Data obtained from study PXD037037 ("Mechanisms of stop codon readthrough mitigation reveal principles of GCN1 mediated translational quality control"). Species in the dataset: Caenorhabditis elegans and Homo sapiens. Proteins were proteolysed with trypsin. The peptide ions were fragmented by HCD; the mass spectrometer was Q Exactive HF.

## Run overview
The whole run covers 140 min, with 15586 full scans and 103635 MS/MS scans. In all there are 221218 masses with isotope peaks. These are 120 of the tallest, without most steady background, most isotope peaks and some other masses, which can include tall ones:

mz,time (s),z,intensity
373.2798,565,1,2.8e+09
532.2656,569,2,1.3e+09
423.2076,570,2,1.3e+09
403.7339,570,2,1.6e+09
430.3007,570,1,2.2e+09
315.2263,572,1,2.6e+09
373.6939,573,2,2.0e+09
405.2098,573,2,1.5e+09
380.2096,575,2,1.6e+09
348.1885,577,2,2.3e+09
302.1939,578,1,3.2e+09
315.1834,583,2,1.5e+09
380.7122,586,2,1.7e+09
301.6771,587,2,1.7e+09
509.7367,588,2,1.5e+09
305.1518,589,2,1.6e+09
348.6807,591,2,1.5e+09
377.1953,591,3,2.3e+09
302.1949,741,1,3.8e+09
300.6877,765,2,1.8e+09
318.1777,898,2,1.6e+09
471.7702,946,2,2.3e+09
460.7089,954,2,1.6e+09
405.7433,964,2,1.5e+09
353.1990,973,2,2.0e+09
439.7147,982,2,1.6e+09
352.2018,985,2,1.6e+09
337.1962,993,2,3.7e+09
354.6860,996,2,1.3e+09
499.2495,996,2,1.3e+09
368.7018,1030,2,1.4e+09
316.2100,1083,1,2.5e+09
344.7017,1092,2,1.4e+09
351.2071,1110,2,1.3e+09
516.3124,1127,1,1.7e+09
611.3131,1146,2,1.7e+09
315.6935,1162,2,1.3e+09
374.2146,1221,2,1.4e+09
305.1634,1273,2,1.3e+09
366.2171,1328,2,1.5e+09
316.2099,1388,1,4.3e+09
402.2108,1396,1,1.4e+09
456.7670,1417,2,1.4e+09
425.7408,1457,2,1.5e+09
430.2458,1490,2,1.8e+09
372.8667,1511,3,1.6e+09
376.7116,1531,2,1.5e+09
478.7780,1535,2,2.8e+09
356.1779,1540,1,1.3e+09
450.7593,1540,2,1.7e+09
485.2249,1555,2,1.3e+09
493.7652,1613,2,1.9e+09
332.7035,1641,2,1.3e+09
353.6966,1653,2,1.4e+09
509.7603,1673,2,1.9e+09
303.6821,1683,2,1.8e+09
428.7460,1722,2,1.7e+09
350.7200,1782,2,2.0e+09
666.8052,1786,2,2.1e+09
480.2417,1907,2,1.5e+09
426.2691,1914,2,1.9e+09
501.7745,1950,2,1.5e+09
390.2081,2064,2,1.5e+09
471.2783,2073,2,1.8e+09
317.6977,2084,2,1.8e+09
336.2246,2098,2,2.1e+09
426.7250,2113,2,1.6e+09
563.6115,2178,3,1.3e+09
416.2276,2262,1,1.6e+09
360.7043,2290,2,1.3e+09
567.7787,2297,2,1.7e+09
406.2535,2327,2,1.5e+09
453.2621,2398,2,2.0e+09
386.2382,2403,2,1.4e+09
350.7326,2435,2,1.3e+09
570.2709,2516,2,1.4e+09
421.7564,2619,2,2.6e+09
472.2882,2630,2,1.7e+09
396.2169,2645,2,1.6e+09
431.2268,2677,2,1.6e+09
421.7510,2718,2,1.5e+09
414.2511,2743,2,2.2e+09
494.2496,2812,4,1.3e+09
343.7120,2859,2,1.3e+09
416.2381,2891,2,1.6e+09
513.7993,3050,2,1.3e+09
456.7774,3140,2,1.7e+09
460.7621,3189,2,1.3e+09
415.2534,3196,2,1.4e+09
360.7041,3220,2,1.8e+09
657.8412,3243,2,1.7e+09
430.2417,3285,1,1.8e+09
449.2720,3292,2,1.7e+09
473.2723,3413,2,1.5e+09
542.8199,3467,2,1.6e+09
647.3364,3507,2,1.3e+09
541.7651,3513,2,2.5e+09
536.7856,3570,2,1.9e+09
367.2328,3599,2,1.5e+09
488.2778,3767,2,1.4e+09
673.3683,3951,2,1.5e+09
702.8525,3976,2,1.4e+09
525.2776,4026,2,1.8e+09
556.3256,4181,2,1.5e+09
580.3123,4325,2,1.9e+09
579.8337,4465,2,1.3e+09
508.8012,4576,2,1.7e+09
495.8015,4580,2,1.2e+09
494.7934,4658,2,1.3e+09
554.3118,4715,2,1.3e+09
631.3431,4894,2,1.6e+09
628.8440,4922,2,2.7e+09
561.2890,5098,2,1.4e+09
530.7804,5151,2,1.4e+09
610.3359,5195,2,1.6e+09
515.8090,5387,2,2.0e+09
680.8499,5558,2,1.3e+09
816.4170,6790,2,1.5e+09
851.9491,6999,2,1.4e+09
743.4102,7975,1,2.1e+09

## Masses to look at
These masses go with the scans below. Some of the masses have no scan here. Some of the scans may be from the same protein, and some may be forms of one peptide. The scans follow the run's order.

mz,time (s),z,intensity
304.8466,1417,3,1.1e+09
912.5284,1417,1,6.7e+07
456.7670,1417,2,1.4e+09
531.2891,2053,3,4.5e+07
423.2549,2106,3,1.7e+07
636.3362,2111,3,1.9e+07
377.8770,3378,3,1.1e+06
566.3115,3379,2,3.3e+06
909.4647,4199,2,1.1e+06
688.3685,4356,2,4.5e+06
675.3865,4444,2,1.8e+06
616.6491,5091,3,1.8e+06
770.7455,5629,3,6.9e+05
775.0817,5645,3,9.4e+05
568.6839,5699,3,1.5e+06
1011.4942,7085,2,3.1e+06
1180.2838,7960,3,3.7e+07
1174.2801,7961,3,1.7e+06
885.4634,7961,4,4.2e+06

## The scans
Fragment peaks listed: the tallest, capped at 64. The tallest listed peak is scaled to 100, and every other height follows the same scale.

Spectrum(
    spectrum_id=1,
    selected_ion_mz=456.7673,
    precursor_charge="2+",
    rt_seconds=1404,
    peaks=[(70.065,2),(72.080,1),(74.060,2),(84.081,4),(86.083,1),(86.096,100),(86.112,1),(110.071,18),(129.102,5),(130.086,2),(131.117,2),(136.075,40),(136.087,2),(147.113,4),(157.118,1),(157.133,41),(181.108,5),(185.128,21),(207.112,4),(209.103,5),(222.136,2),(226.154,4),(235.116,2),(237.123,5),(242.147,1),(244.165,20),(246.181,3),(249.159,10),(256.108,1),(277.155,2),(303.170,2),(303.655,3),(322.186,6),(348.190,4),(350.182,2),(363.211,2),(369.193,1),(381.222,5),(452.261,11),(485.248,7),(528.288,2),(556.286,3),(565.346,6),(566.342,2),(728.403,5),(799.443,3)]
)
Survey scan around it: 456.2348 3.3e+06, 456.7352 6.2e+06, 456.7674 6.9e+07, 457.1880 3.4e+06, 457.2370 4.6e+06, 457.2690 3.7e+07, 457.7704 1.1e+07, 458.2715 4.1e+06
Best match: LAYIAHPK, 0.99
Assigned peaks: 70.065 [P immonium]; 84.081 [K-NH3 immonium]; 86.096 [L/I immonium]; 110.071 [H immonium]; 129.102 [y1-H2O]; 130.086 [y1-NH3]; 136.075 [Y immonium]; 147.113 [y1]; 157.133 [a2]; 181.108 [AH-CO internal]; 185.128 [b2]; 209.103 [AH internal]; 226.154 [y2-H2O]; 244.165 [y2]; 249.159 [YI-CO internal]; 277.155 [YI internal]; 322.186 [IAH internal]; 348.190 [b3]; 363.211 [y3-H2O]; 381.222 [y3]; 452.261 [y4]; 485.248 [YIAH internal]; 565.346 [y5]; 728.403 [y6]; 799.443 [y7]

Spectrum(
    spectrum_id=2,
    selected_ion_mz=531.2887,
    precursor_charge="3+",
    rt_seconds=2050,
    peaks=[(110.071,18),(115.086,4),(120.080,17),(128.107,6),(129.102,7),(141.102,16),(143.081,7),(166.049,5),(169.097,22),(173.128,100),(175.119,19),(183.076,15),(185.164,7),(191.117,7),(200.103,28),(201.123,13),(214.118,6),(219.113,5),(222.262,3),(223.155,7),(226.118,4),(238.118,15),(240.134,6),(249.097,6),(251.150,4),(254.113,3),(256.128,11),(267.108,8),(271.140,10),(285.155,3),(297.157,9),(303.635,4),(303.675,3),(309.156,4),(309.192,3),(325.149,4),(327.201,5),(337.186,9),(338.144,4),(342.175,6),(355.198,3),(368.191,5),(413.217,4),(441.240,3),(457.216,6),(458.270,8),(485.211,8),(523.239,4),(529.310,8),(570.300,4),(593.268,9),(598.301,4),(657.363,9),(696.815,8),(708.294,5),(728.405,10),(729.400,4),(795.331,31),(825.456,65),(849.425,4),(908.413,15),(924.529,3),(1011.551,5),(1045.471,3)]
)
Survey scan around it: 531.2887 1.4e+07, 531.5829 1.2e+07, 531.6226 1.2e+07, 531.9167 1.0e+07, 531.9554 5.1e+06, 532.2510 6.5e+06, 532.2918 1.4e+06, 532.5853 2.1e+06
Best match: AQAAAPASVPAQAPK[+58.0055]R, 0.75
Assigned peaks: 175.119 [y1]; 183.076 [b2-NH3]; 200.103 [b2]; 214.118 [AAA internal]; 238.118 [PAS-H2O internal]; 240.134 [AAP internal]; 254.113 [b3-NH3]; 256.128 [PAS internal]; 271.140 [b3]; 297.157 [PAQ internal]; 325.149 [b4-NH3]; 342.175 [b4]; 355.198 [APK[+58.0055] internal]; 368.191 [PAQA internal]; 413.217 [b5]; 441.240 [y3-NH3]; 458.270 [y3]; 529.310 [y4]; 657.363 [y5]; 728.405 [y6]; 825.456 [y7]; 924.529 [y8]; 1011.551 [y9]

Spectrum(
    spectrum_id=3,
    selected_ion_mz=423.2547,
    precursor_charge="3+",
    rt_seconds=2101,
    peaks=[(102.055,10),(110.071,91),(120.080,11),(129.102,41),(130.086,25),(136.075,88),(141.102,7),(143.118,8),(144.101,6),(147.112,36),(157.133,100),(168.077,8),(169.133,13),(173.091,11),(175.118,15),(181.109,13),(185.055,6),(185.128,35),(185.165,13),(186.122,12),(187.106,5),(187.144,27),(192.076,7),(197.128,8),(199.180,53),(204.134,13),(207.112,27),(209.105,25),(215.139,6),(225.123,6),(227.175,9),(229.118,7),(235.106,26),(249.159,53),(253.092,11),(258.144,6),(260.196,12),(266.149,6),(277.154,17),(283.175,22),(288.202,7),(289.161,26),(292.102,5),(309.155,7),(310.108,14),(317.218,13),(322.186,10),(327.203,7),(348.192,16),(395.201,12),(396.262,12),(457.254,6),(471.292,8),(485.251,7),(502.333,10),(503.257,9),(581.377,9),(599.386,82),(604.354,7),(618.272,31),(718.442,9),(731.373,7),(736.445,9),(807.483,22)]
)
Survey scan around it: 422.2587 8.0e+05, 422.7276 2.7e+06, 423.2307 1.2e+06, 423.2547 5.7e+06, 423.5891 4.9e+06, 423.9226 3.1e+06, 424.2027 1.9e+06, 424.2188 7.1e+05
Relative to scan 1, the neutral mass is about 355.22 Da heavier. Recurring here: that scan's b2, b3 and y1. Shifted by that mass: scan 1's y2 to 599.386 (y5 here), y3 to 736.445 (y6 here), y4 to 807.483 (y7 here).
Best match: LAYIAHPK[+57.0215]LGK, 0.90
Assigned peaks: 110.071 [H immonium]; 129.102 [y1-H2O]; 130.086 [y1-NH3]; 136.075 [Y immonium]; 147.112 [y1]; 157.133 [a2]; 185.128 [b2]; 186.122 [y2-H2O]; 187.106 [y2-NH3]; 204.134 [y2]; 207.112 [AY-CO internal]; 235.106 [AY internal]; 249.159 [YI-CO internal]; 277.154 [YI internal]; 283.175 [PK[+57.0215] internal]; 317.218 [y3]; 322.186 [IAH internal]; 348.192 [b3]; 396.262 [PK[+57.0215]L internal]; 485.251 [YIAH internal]; 502.333 [y4]; 599.386 [y5]; 736.445 [y6]; 807.483 [y7]

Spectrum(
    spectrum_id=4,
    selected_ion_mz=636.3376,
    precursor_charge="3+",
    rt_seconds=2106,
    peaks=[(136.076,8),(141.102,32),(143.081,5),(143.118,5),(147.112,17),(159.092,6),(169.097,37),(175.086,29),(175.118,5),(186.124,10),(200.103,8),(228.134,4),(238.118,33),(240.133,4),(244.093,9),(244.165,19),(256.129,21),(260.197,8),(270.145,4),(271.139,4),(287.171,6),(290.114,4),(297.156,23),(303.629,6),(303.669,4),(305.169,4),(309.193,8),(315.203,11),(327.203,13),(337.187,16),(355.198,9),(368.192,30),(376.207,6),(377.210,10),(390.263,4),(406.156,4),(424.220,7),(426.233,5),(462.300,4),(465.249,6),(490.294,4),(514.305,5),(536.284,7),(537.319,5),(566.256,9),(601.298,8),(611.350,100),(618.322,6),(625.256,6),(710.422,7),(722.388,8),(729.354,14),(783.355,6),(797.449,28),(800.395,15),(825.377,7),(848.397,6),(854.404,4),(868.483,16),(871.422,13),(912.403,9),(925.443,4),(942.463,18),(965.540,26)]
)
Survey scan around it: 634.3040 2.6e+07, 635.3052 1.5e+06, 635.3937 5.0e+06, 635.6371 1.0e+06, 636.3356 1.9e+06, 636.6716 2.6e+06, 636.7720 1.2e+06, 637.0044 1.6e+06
Best match: DQTK[+57.0215]AQAAAPASVPAQAPK, 0.70
Assigned peaks: 141.102 [AP-CO internal]; 143.081 [AA internal]; 147.112 [y1]; 169.097 [AP internal]; 200.103 [AQ internal]; 238.118 [PAS-H2O internal]; 240.133 [AAP internal]; 244.093 [b2]; 244.165 [y2]; 256.129 [PAS internal]; 271.139 [AQA internal]; 287.171 [TK[+57.0215] internal]; 297.156 [PAQ internal]; 315.203 [y3]; 355.198 [PASV internal]; 368.192 [PAQA internal]; 426.233 [y4-NH3]; 465.249 [PAQAP internal]; 514.305 [y5]; 601.298 [b5]; 611.350 [y6]; 710.422 [y7]; 729.354 [b6]; 783.355 [b7-NH3]; 797.449 [y8]; 800.395 [b7]; 854.404 [b8-NH3]; 868.483 [y9]; 871.422 [b8]; 925.443 [b9-NH3]; 942.463 [b9]; 965.540 [y10]

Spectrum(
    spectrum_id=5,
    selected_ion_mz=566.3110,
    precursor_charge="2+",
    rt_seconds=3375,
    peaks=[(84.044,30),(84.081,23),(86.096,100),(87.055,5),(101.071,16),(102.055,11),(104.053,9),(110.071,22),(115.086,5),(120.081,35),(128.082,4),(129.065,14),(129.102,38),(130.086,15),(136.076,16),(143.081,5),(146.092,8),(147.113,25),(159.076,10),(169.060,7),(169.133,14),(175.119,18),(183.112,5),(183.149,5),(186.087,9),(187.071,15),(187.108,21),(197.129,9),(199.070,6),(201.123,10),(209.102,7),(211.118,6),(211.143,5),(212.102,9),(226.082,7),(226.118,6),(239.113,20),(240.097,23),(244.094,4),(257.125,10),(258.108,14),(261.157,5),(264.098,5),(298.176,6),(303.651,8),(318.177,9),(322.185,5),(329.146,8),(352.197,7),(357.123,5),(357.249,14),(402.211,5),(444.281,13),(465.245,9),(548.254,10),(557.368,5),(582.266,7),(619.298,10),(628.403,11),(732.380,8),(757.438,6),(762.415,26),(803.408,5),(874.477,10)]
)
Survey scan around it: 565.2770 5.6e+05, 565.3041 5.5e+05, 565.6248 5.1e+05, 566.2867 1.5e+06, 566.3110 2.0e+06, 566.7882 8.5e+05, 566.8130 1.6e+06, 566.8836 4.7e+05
Best match: QQLPVTFGNK, 0.99
Assigned peaks: 84.044 [Q-NH3 immonium]; 84.081 [K-NH3 immonium]; 86.096 [L/I immonium]; 87.055 [N immonium]; 101.071 [a1]; 120.081 [F immonium]; 129.102 [y1-H2O]; 130.086 [y1-NH3]; 147.113 [y1]; 239.113 [b2-H2O]; 240.097 [b2-NH3]; 257.125 [b2]; 261.157 [y2]; 298.176 [PVT internal]; 318.177 [y3]; 352.197 [b3-H2O]; 465.245 [y4]; 762.415 [y7]

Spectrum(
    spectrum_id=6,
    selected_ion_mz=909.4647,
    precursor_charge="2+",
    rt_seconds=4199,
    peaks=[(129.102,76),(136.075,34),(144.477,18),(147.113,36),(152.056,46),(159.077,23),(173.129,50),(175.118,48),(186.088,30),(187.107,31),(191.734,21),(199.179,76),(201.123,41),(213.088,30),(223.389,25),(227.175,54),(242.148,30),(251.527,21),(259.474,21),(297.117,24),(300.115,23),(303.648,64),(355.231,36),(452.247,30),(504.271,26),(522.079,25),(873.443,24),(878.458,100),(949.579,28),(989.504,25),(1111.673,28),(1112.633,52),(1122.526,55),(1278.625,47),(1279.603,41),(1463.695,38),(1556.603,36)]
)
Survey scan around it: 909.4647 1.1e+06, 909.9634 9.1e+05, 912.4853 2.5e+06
Best match: IIQGQGVDEPLSETGFK, 0.90
Assigned peaks: 129.102 [y1-H2O]; 147.113 [y1]; 199.179 [a2]; 227.175 [b2]; 355.231 [b3]; 452.247 [y4]; 878.458 [y8]; 1122.526 [y10]; 1278.625 [y12]; 1463.695 [y14]

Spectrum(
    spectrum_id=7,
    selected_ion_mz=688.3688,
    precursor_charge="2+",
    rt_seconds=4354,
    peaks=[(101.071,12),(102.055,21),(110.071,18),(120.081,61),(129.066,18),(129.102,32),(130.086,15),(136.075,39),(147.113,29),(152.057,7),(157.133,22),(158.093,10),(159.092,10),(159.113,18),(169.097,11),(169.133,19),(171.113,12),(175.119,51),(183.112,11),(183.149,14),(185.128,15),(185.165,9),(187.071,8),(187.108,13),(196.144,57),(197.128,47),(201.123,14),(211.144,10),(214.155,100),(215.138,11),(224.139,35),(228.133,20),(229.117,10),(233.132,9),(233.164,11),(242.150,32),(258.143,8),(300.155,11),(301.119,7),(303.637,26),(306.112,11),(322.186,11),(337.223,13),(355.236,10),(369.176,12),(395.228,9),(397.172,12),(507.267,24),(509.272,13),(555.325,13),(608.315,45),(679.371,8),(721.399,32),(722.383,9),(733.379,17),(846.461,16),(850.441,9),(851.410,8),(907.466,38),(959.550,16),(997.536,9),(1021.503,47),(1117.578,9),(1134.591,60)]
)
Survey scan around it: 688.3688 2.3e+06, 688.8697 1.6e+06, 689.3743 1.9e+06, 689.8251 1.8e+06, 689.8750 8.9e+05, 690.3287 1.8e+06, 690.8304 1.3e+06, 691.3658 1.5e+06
Best match: QILNGELTGGAFR, 0.99
Assigned peaks: 101.071 [a1]; 102.055 [E immonium]; 120.081 [F immonium]; 129.066 [GA internal]; 158.093 [y1-NH3]; 175.119 [y1]; 187.071 [GE internal]; 197.128 [LT-H2O internal]; 214.155 [a2]; 215.138 [LT internal]; 224.139 [b2-H2O]; 228.133 [LN internal]; 242.150 [b2]; 300.155 [GEL internal]; 322.186 [y2]; 337.223 [b3-H2O]; 355.236 [b3]; 507.267 [y5]; 509.272 [b5-NH3]; 608.315 [y6]; 679.371 [parent-H2O²⁺]; 721.399 [y7]; 850.441 [y8]; 907.466 [y9]; 1021.503 [y10]; 1134.591 [y11]

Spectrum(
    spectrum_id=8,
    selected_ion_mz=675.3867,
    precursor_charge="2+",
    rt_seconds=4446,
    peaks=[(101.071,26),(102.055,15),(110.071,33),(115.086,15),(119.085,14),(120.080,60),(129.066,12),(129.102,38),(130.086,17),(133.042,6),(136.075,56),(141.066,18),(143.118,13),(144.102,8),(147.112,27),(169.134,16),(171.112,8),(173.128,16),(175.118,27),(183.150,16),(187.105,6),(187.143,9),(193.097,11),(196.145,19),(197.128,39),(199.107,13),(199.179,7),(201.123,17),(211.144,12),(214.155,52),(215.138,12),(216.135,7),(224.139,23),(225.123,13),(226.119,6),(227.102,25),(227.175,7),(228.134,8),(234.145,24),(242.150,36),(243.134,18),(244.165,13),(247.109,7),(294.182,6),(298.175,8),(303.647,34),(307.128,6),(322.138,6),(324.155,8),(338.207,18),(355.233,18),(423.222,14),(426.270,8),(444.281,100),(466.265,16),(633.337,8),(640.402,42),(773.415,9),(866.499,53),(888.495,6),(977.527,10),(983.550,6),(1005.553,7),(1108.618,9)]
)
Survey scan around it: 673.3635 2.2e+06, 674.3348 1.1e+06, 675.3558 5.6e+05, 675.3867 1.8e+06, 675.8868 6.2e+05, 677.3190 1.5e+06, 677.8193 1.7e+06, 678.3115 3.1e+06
Best match: QLLEPEPVPLSK, 0.99
Assigned peaks: 101.071 [a1]; 102.055 [E immonium]; 129.102 [y1-H2O]; 130.086 [y1-NH3]; 147.112 [y1]; 169.134 [PV-CO internal]; 173.128 [LS-CO internal]; 183.150 [PL-CO internal]; 197.128 [PV internal]; 199.107 [EP-CO internal]; 199.179 [LL-CO internal]; 201.123 [LS internal]; 211.144 [PL internal]; 214.155 [a2]; 215.138 [LE-CO internal]; 216.135 [y2-H2O]; 224.139 [b2-H2O]; 225.123 [b2-NH3]; 227.102 [EP internal]; 227.175 [LL internal]; 234.145 [y2]; 242.150 [b2]; 243.134 [LE internal]; 294.182 [PVP internal]; 298.175 [PLS internal]; 324.155 [PEP internal]; 338.207 [b3-NH3]; 355.233 [b3]; 423.222 [PEPV internal]; 426.270 [y4-H2O]; 444.281 [y4]; 466.265 [b4-H2O]; 640.402 [y6]; 866.499 [y8]; 977.527 [y9-H2O]; 1108.618 [y10]

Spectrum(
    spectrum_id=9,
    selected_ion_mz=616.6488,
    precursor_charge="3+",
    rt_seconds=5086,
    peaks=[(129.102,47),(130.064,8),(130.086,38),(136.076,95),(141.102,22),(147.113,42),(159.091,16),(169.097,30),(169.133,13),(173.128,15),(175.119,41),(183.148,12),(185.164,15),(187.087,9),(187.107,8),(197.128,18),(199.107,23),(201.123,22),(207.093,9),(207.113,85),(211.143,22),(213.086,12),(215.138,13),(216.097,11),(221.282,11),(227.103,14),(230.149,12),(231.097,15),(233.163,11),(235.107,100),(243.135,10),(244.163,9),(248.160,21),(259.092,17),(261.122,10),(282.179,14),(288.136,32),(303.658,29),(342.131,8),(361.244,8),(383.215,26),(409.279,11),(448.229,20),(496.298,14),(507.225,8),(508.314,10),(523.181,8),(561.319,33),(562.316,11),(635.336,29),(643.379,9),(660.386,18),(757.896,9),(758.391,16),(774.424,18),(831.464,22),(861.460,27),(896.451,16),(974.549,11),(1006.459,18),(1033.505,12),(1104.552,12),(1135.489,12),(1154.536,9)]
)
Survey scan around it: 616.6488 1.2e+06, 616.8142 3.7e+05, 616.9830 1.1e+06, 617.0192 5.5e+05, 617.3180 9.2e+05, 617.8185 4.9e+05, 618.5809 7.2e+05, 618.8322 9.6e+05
Best match: YAVPALEAHC[+57.0215]VEFLTK, 0.99
Assigned peaks: 129.102 [y1-H2O]; 130.086 [y1-NH3]; 136.076 [Y immonium]; 147.113 [y1]; 207.113 [a2]; 230.149 [y2-H2O]; 235.107 [b2]; 248.160 [y2]; 282.179 [PAL internal]; 361.244 [y3]; 508.314 [y4]; 757.896 [y13²⁺]; 758.391 [y13²⁺ isotope]; 896.451 [y7]; 1033.505 [y8]; 1104.552 [y9]

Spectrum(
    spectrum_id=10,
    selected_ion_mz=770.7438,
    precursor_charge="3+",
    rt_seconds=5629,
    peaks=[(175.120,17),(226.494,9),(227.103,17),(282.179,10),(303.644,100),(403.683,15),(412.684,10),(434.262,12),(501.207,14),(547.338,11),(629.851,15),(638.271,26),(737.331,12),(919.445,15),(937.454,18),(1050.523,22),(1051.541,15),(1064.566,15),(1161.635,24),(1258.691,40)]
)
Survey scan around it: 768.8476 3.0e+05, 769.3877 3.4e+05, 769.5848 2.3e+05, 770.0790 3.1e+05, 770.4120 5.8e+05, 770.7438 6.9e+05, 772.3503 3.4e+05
Best match: HSFEHVSLIPPETSTVLSSLK with an M+2 precursor, 0.99
Assigned peaks: 227.103 [PE internal]; 403.683 [b7-H2O²⁺]; 412.684 [b7²⁺]; 434.262 [y4]; 501.207 [b4]; 547.338 [y5]; 629.851 [y12²⁺]; 638.271 [b5]; 737.331 [b6]; 919.445 [b8-H2O]; 937.454 [b8]; 1050.523 [b9]; 1064.566 [y10]; 1161.635 [y11]; 1258.691 [y12]

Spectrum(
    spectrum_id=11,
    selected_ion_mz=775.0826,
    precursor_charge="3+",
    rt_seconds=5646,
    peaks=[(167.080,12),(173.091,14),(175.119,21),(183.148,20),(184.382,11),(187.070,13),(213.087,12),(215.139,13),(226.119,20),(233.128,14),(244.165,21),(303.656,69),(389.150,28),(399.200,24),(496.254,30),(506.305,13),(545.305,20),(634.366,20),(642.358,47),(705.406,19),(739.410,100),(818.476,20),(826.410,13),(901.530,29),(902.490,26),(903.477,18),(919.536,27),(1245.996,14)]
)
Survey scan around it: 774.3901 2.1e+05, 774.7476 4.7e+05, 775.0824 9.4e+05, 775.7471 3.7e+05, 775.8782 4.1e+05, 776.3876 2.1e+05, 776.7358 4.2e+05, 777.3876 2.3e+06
Best match: ALAHLQALTPSM[+15.9949]GLYPPPGFPK with an M+1 precursor, 0.90
Assigned peaks: 215.139 [LT internal]; 244.165 [y2]; 389.150 [PSM[+15.9949]G internal]; 399.200 [PPGF internal]; 496.254 [PPPGF internal]; 506.305 [b5]; 545.305 [y5]; 634.366 [b6]; 642.358 [y6]; 705.406 [b7]; 739.410 [y7]; 818.476 [b8]; 901.530 [b9-H2O]; 902.490 [y8]; 919.536 [b9]

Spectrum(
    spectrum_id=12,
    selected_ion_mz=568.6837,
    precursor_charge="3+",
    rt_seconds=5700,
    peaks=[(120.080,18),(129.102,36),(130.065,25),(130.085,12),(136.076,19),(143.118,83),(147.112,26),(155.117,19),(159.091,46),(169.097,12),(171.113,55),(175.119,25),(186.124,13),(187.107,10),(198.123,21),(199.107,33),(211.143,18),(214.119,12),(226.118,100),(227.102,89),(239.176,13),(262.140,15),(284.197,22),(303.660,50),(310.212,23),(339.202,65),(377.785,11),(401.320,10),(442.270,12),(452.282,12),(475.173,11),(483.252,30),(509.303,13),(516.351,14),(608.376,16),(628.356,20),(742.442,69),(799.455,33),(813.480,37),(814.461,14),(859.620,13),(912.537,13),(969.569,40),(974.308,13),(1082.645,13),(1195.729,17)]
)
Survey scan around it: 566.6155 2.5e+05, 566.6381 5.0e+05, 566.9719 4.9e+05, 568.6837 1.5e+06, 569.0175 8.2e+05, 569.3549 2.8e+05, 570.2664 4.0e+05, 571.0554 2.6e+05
Best match: GLIPQLIGVAPEK[+57.0215]AIK, 0.35; alternatively GLLPQLLGVAPEK[+57.0215]AIK, 0.35
I/L variants: identical fragment masses.
Assigned peaks, assuming the first: 129.102 [y1-H2O]; 130.085 [y1-NH3]; 143.118 [a2]; 147.112 [y1]; 171.113 [b2]; 284.197 [b3]; 339.202 [IPQ internal]; 452.282 [LIPQ internal]; 483.252 [APEK[+57.0215] internal]; 509.303 [b5]; 516.351 [y4]; 608.376 [PQLIGV internal]; 628.356 [y5-NH3]; 742.442 [y6]; 813.480 [y7]; 912.537 [y8]; 969.569 [y9]; 1082.645 [y10]; 1195.729 [y11]

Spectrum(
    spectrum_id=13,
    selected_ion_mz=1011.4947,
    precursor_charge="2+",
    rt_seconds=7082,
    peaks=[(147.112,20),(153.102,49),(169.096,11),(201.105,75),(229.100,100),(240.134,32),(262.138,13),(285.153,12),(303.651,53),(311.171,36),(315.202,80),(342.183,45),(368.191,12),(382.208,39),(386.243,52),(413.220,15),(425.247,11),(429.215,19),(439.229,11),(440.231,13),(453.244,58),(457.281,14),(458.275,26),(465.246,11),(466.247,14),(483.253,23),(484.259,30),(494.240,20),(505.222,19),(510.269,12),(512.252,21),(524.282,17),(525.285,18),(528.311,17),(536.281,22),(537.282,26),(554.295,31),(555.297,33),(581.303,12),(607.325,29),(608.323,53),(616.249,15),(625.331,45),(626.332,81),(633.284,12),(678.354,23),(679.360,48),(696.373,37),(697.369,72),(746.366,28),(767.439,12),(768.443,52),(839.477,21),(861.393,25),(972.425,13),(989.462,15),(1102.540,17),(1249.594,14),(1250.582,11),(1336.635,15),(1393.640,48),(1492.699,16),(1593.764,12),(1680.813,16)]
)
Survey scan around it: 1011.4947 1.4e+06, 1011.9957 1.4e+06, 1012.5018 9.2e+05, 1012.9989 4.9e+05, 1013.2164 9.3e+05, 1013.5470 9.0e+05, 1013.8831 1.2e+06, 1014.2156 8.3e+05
Best match: PMLSTVGSFLQDLQNEDK, 0.99
Assigned peaks: 147.112 [y1]; 201.105 [a2]; 229.100 [b2]; 262.138 [y2]; 342.183 [b3]; 429.215 [b4]; 505.222 [y4]; 512.252 [b5-H2O]; 616.249 [y5-NH3]; 633.284 [y5]; 746.366 [y6]; 861.393 [y7]; 972.425 [y8-NH3]; 989.462 [y8]; 1102.540 [y9]; 1249.594 [y10]; 1336.635 [y11]; 1393.640 [y12]; 1492.699 [y13]; 1593.764 [y14]; 1680.813 [y15]

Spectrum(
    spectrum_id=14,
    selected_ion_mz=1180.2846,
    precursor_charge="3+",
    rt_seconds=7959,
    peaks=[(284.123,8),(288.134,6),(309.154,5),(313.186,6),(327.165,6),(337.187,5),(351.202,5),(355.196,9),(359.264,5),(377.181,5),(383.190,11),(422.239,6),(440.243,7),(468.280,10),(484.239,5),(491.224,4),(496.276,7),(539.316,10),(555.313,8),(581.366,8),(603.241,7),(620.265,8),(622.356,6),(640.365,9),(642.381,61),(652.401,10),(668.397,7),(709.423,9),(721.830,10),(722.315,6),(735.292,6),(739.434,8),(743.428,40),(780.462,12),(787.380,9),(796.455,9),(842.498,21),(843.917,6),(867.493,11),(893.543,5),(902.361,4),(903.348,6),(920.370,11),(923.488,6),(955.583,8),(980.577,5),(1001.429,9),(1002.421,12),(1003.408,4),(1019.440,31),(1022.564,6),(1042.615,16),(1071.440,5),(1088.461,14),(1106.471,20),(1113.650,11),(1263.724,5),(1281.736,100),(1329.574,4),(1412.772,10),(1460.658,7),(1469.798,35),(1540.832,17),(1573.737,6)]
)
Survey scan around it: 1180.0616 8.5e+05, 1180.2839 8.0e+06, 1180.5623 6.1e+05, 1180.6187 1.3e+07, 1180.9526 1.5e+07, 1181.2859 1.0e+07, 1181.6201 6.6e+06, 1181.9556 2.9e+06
Best match: ASFANEDGQVSPGSLLLAGAIAGMPAASLVTPADVIK, 0.99
Assigned peaks: 284.123 [PAD internal]; 288.134 [b3-H2O]; 313.186 [LAGA internal]; 327.165 [PAAS internal]; 355.196 [PGSL internal]; 359.264 [y3]; 377.181 [b4]; 383.190 [PADV internal]; 468.280 [PGSLL internal]; 491.224 [b5]; 496.276 [PADVI internal]; 539.316 [PAASLV internal]; 581.366 [PGSLLL internal]; 603.241 [b6-NH3]; 620.265 [b6]; 642.381 [y6]; 735.292 [b7]; 743.428 [y7]; 842.498 [y8]; 902.361 [b9-H2O]; 903.348 [b9-NH3]; 920.370 [b9]; 955.583 [y9]; 1001.429 [b10-H2O]; 1002.421 [b10-NH3]; 1019.440 [b10]; 1042.615 [y10]; 1088.461 [b11-H2O]; 1106.471 [b11]; 1113.650 [y11]; 1263.724 [y13-H2O]; 1281.736 [y13]; 1329.574 [b14-H2O]; 1412.772 [y14]; 1460.658 [b15]; 1469.798 [y15]; 1540.832 [y16]; 1573.737 [b16]

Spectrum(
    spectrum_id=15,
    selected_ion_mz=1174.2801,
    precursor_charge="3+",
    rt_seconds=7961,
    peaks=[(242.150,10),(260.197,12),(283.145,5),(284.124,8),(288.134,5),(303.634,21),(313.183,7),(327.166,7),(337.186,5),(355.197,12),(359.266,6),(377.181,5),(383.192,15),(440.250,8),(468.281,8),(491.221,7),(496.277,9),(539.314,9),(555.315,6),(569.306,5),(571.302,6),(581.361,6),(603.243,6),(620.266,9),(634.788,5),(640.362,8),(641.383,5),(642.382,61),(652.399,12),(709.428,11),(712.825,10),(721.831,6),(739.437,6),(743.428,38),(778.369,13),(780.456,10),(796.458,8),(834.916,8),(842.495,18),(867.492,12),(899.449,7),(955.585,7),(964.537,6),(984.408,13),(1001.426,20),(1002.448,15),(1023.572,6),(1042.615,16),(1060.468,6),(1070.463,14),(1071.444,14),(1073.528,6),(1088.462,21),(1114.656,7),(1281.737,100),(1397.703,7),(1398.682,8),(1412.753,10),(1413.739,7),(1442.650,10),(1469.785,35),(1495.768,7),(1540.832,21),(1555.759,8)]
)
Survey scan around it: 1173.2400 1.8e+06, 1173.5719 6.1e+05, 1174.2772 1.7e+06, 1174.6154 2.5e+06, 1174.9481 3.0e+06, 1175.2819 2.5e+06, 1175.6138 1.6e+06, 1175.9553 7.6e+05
Best match: ASFANED[-18.0106]GQVSPGSLLLAGAIAGMPAASLVTPADVIK, 0.35
Assigned peaks: 242.150 [LAG internal]; 260.197 [y2]; 284.124 [PAD internal]; 288.134 [b3-H2O]; 313.183 [y6-NH3²⁺]; 327.166 [PAAS internal]; 355.197 [PGSL internal]; 359.266 [y3]; 377.181 [b4]; 383.192 [PADV internal]; 440.250 [PAASL internal]; 468.281 [PGSLL internal]; 491.221 [b5]; 496.277 [PADVI internal]; 539.314 [PAASLV internal]; 581.361 [PGSLLL internal]; 603.243 [b6-NH3]; 620.266 [b6]; 641.383 [y13²⁺]; 642.382 [y6]; 743.428 [y7]; 842.495 [y8]; 955.585 [y9]; 984.408 [b10-NH3]; 1001.426 [b10]; 1042.615 [y10]; 1060.468 [a11]; 1070.463 [b11-H2O]; 1071.444 [b11-NH3]; 1088.462 [b11]; 1281.737 [y13]; 1442.650 [b15]; 1469.785 [y15]; 1540.832 [y16]; 1555.759 [b16]

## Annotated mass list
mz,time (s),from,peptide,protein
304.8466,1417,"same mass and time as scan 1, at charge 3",LAYIAHPK,RPL29
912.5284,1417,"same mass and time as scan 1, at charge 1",LAYIAHPK,RPL29
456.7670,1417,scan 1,LAYIAHPK,RPL29
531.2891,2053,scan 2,AQAAAPASVPAQAPK[+58.0055]R (uncertain),"RPL29, if the peptide is right"
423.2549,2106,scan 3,LAYIAHPK[+57.0215]LGK,RPL29
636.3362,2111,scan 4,DQTK[+57.0215]AQAAAPASVPAQAPK (uncertain),"RPL29, if the peptide is right"
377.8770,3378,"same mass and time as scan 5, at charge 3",QQLPVTFGNK,BTBD1
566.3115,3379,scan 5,QQLPVTFGNK,BTBD1
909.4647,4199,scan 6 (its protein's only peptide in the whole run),IIQGQGVDEPLSETGFK,TIGAR (rests on one peptide)
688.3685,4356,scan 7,QILNGELTGGAFR,OSBPL6
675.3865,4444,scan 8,QLLEPEPVPLSK,OSBPL6
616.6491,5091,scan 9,YAVPALEAHC[+57.0215]VEFLTK,BTBD1
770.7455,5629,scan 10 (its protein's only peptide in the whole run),HSFEHVSLIPPETSTVLSSLK with an M+2 precursor,ASH1L (rests on one peptide)
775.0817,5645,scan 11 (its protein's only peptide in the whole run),ALAHLQALTPSM[+15.9949]GLYPPPGFPK with an M+1 precursor,TMEM143 (rests on one peptide)
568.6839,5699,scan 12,GLIPQLIGVAPEK[+57.0215]AIK (only a guess),"SLC25A13 (or a close relative), if the peptide is right"
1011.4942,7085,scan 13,PMLSTVGSFLQDLQNEDK,MCUB
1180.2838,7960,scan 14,ASFANEDGQVSPGSLLLAGAIAGMPAASLVTPADVIK,SLC25A13
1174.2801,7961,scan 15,ASFANED[-18.0106]GQVSPGSLLLAGAIAGMPAASLVTPADVIK (only a guess),"SLC25A13, if the peptide is right"
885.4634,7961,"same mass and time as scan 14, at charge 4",ASFANEDGQVSPGSLLLAGAIAGMPAASLVTPADVIK,SLC25A13

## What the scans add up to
- Scans 1 and 3: 2 peptides of Large ribosomal subunit protein eL29 (RPL29, P47914, Homo sapiens). These scans cover residues 96-106 of its 159 residues. Scans 2 and 4 may belong here too.
- Scans 5 and 9: 2 peptides of BTB/POZ domain-containing protein 1 (BTBD1, Q9H0C5, Homo sapiens). These scans cover residues 158-173 and 255-264 of its 482 residues.
- Scans 7 and 8: 2 peptides of Oxysterol-binding protein-related protein 6 (OSBPL6, Q9BZF3, Homo sapiens). These scans cover residues 54-65 and 540-552 of its 934 residues.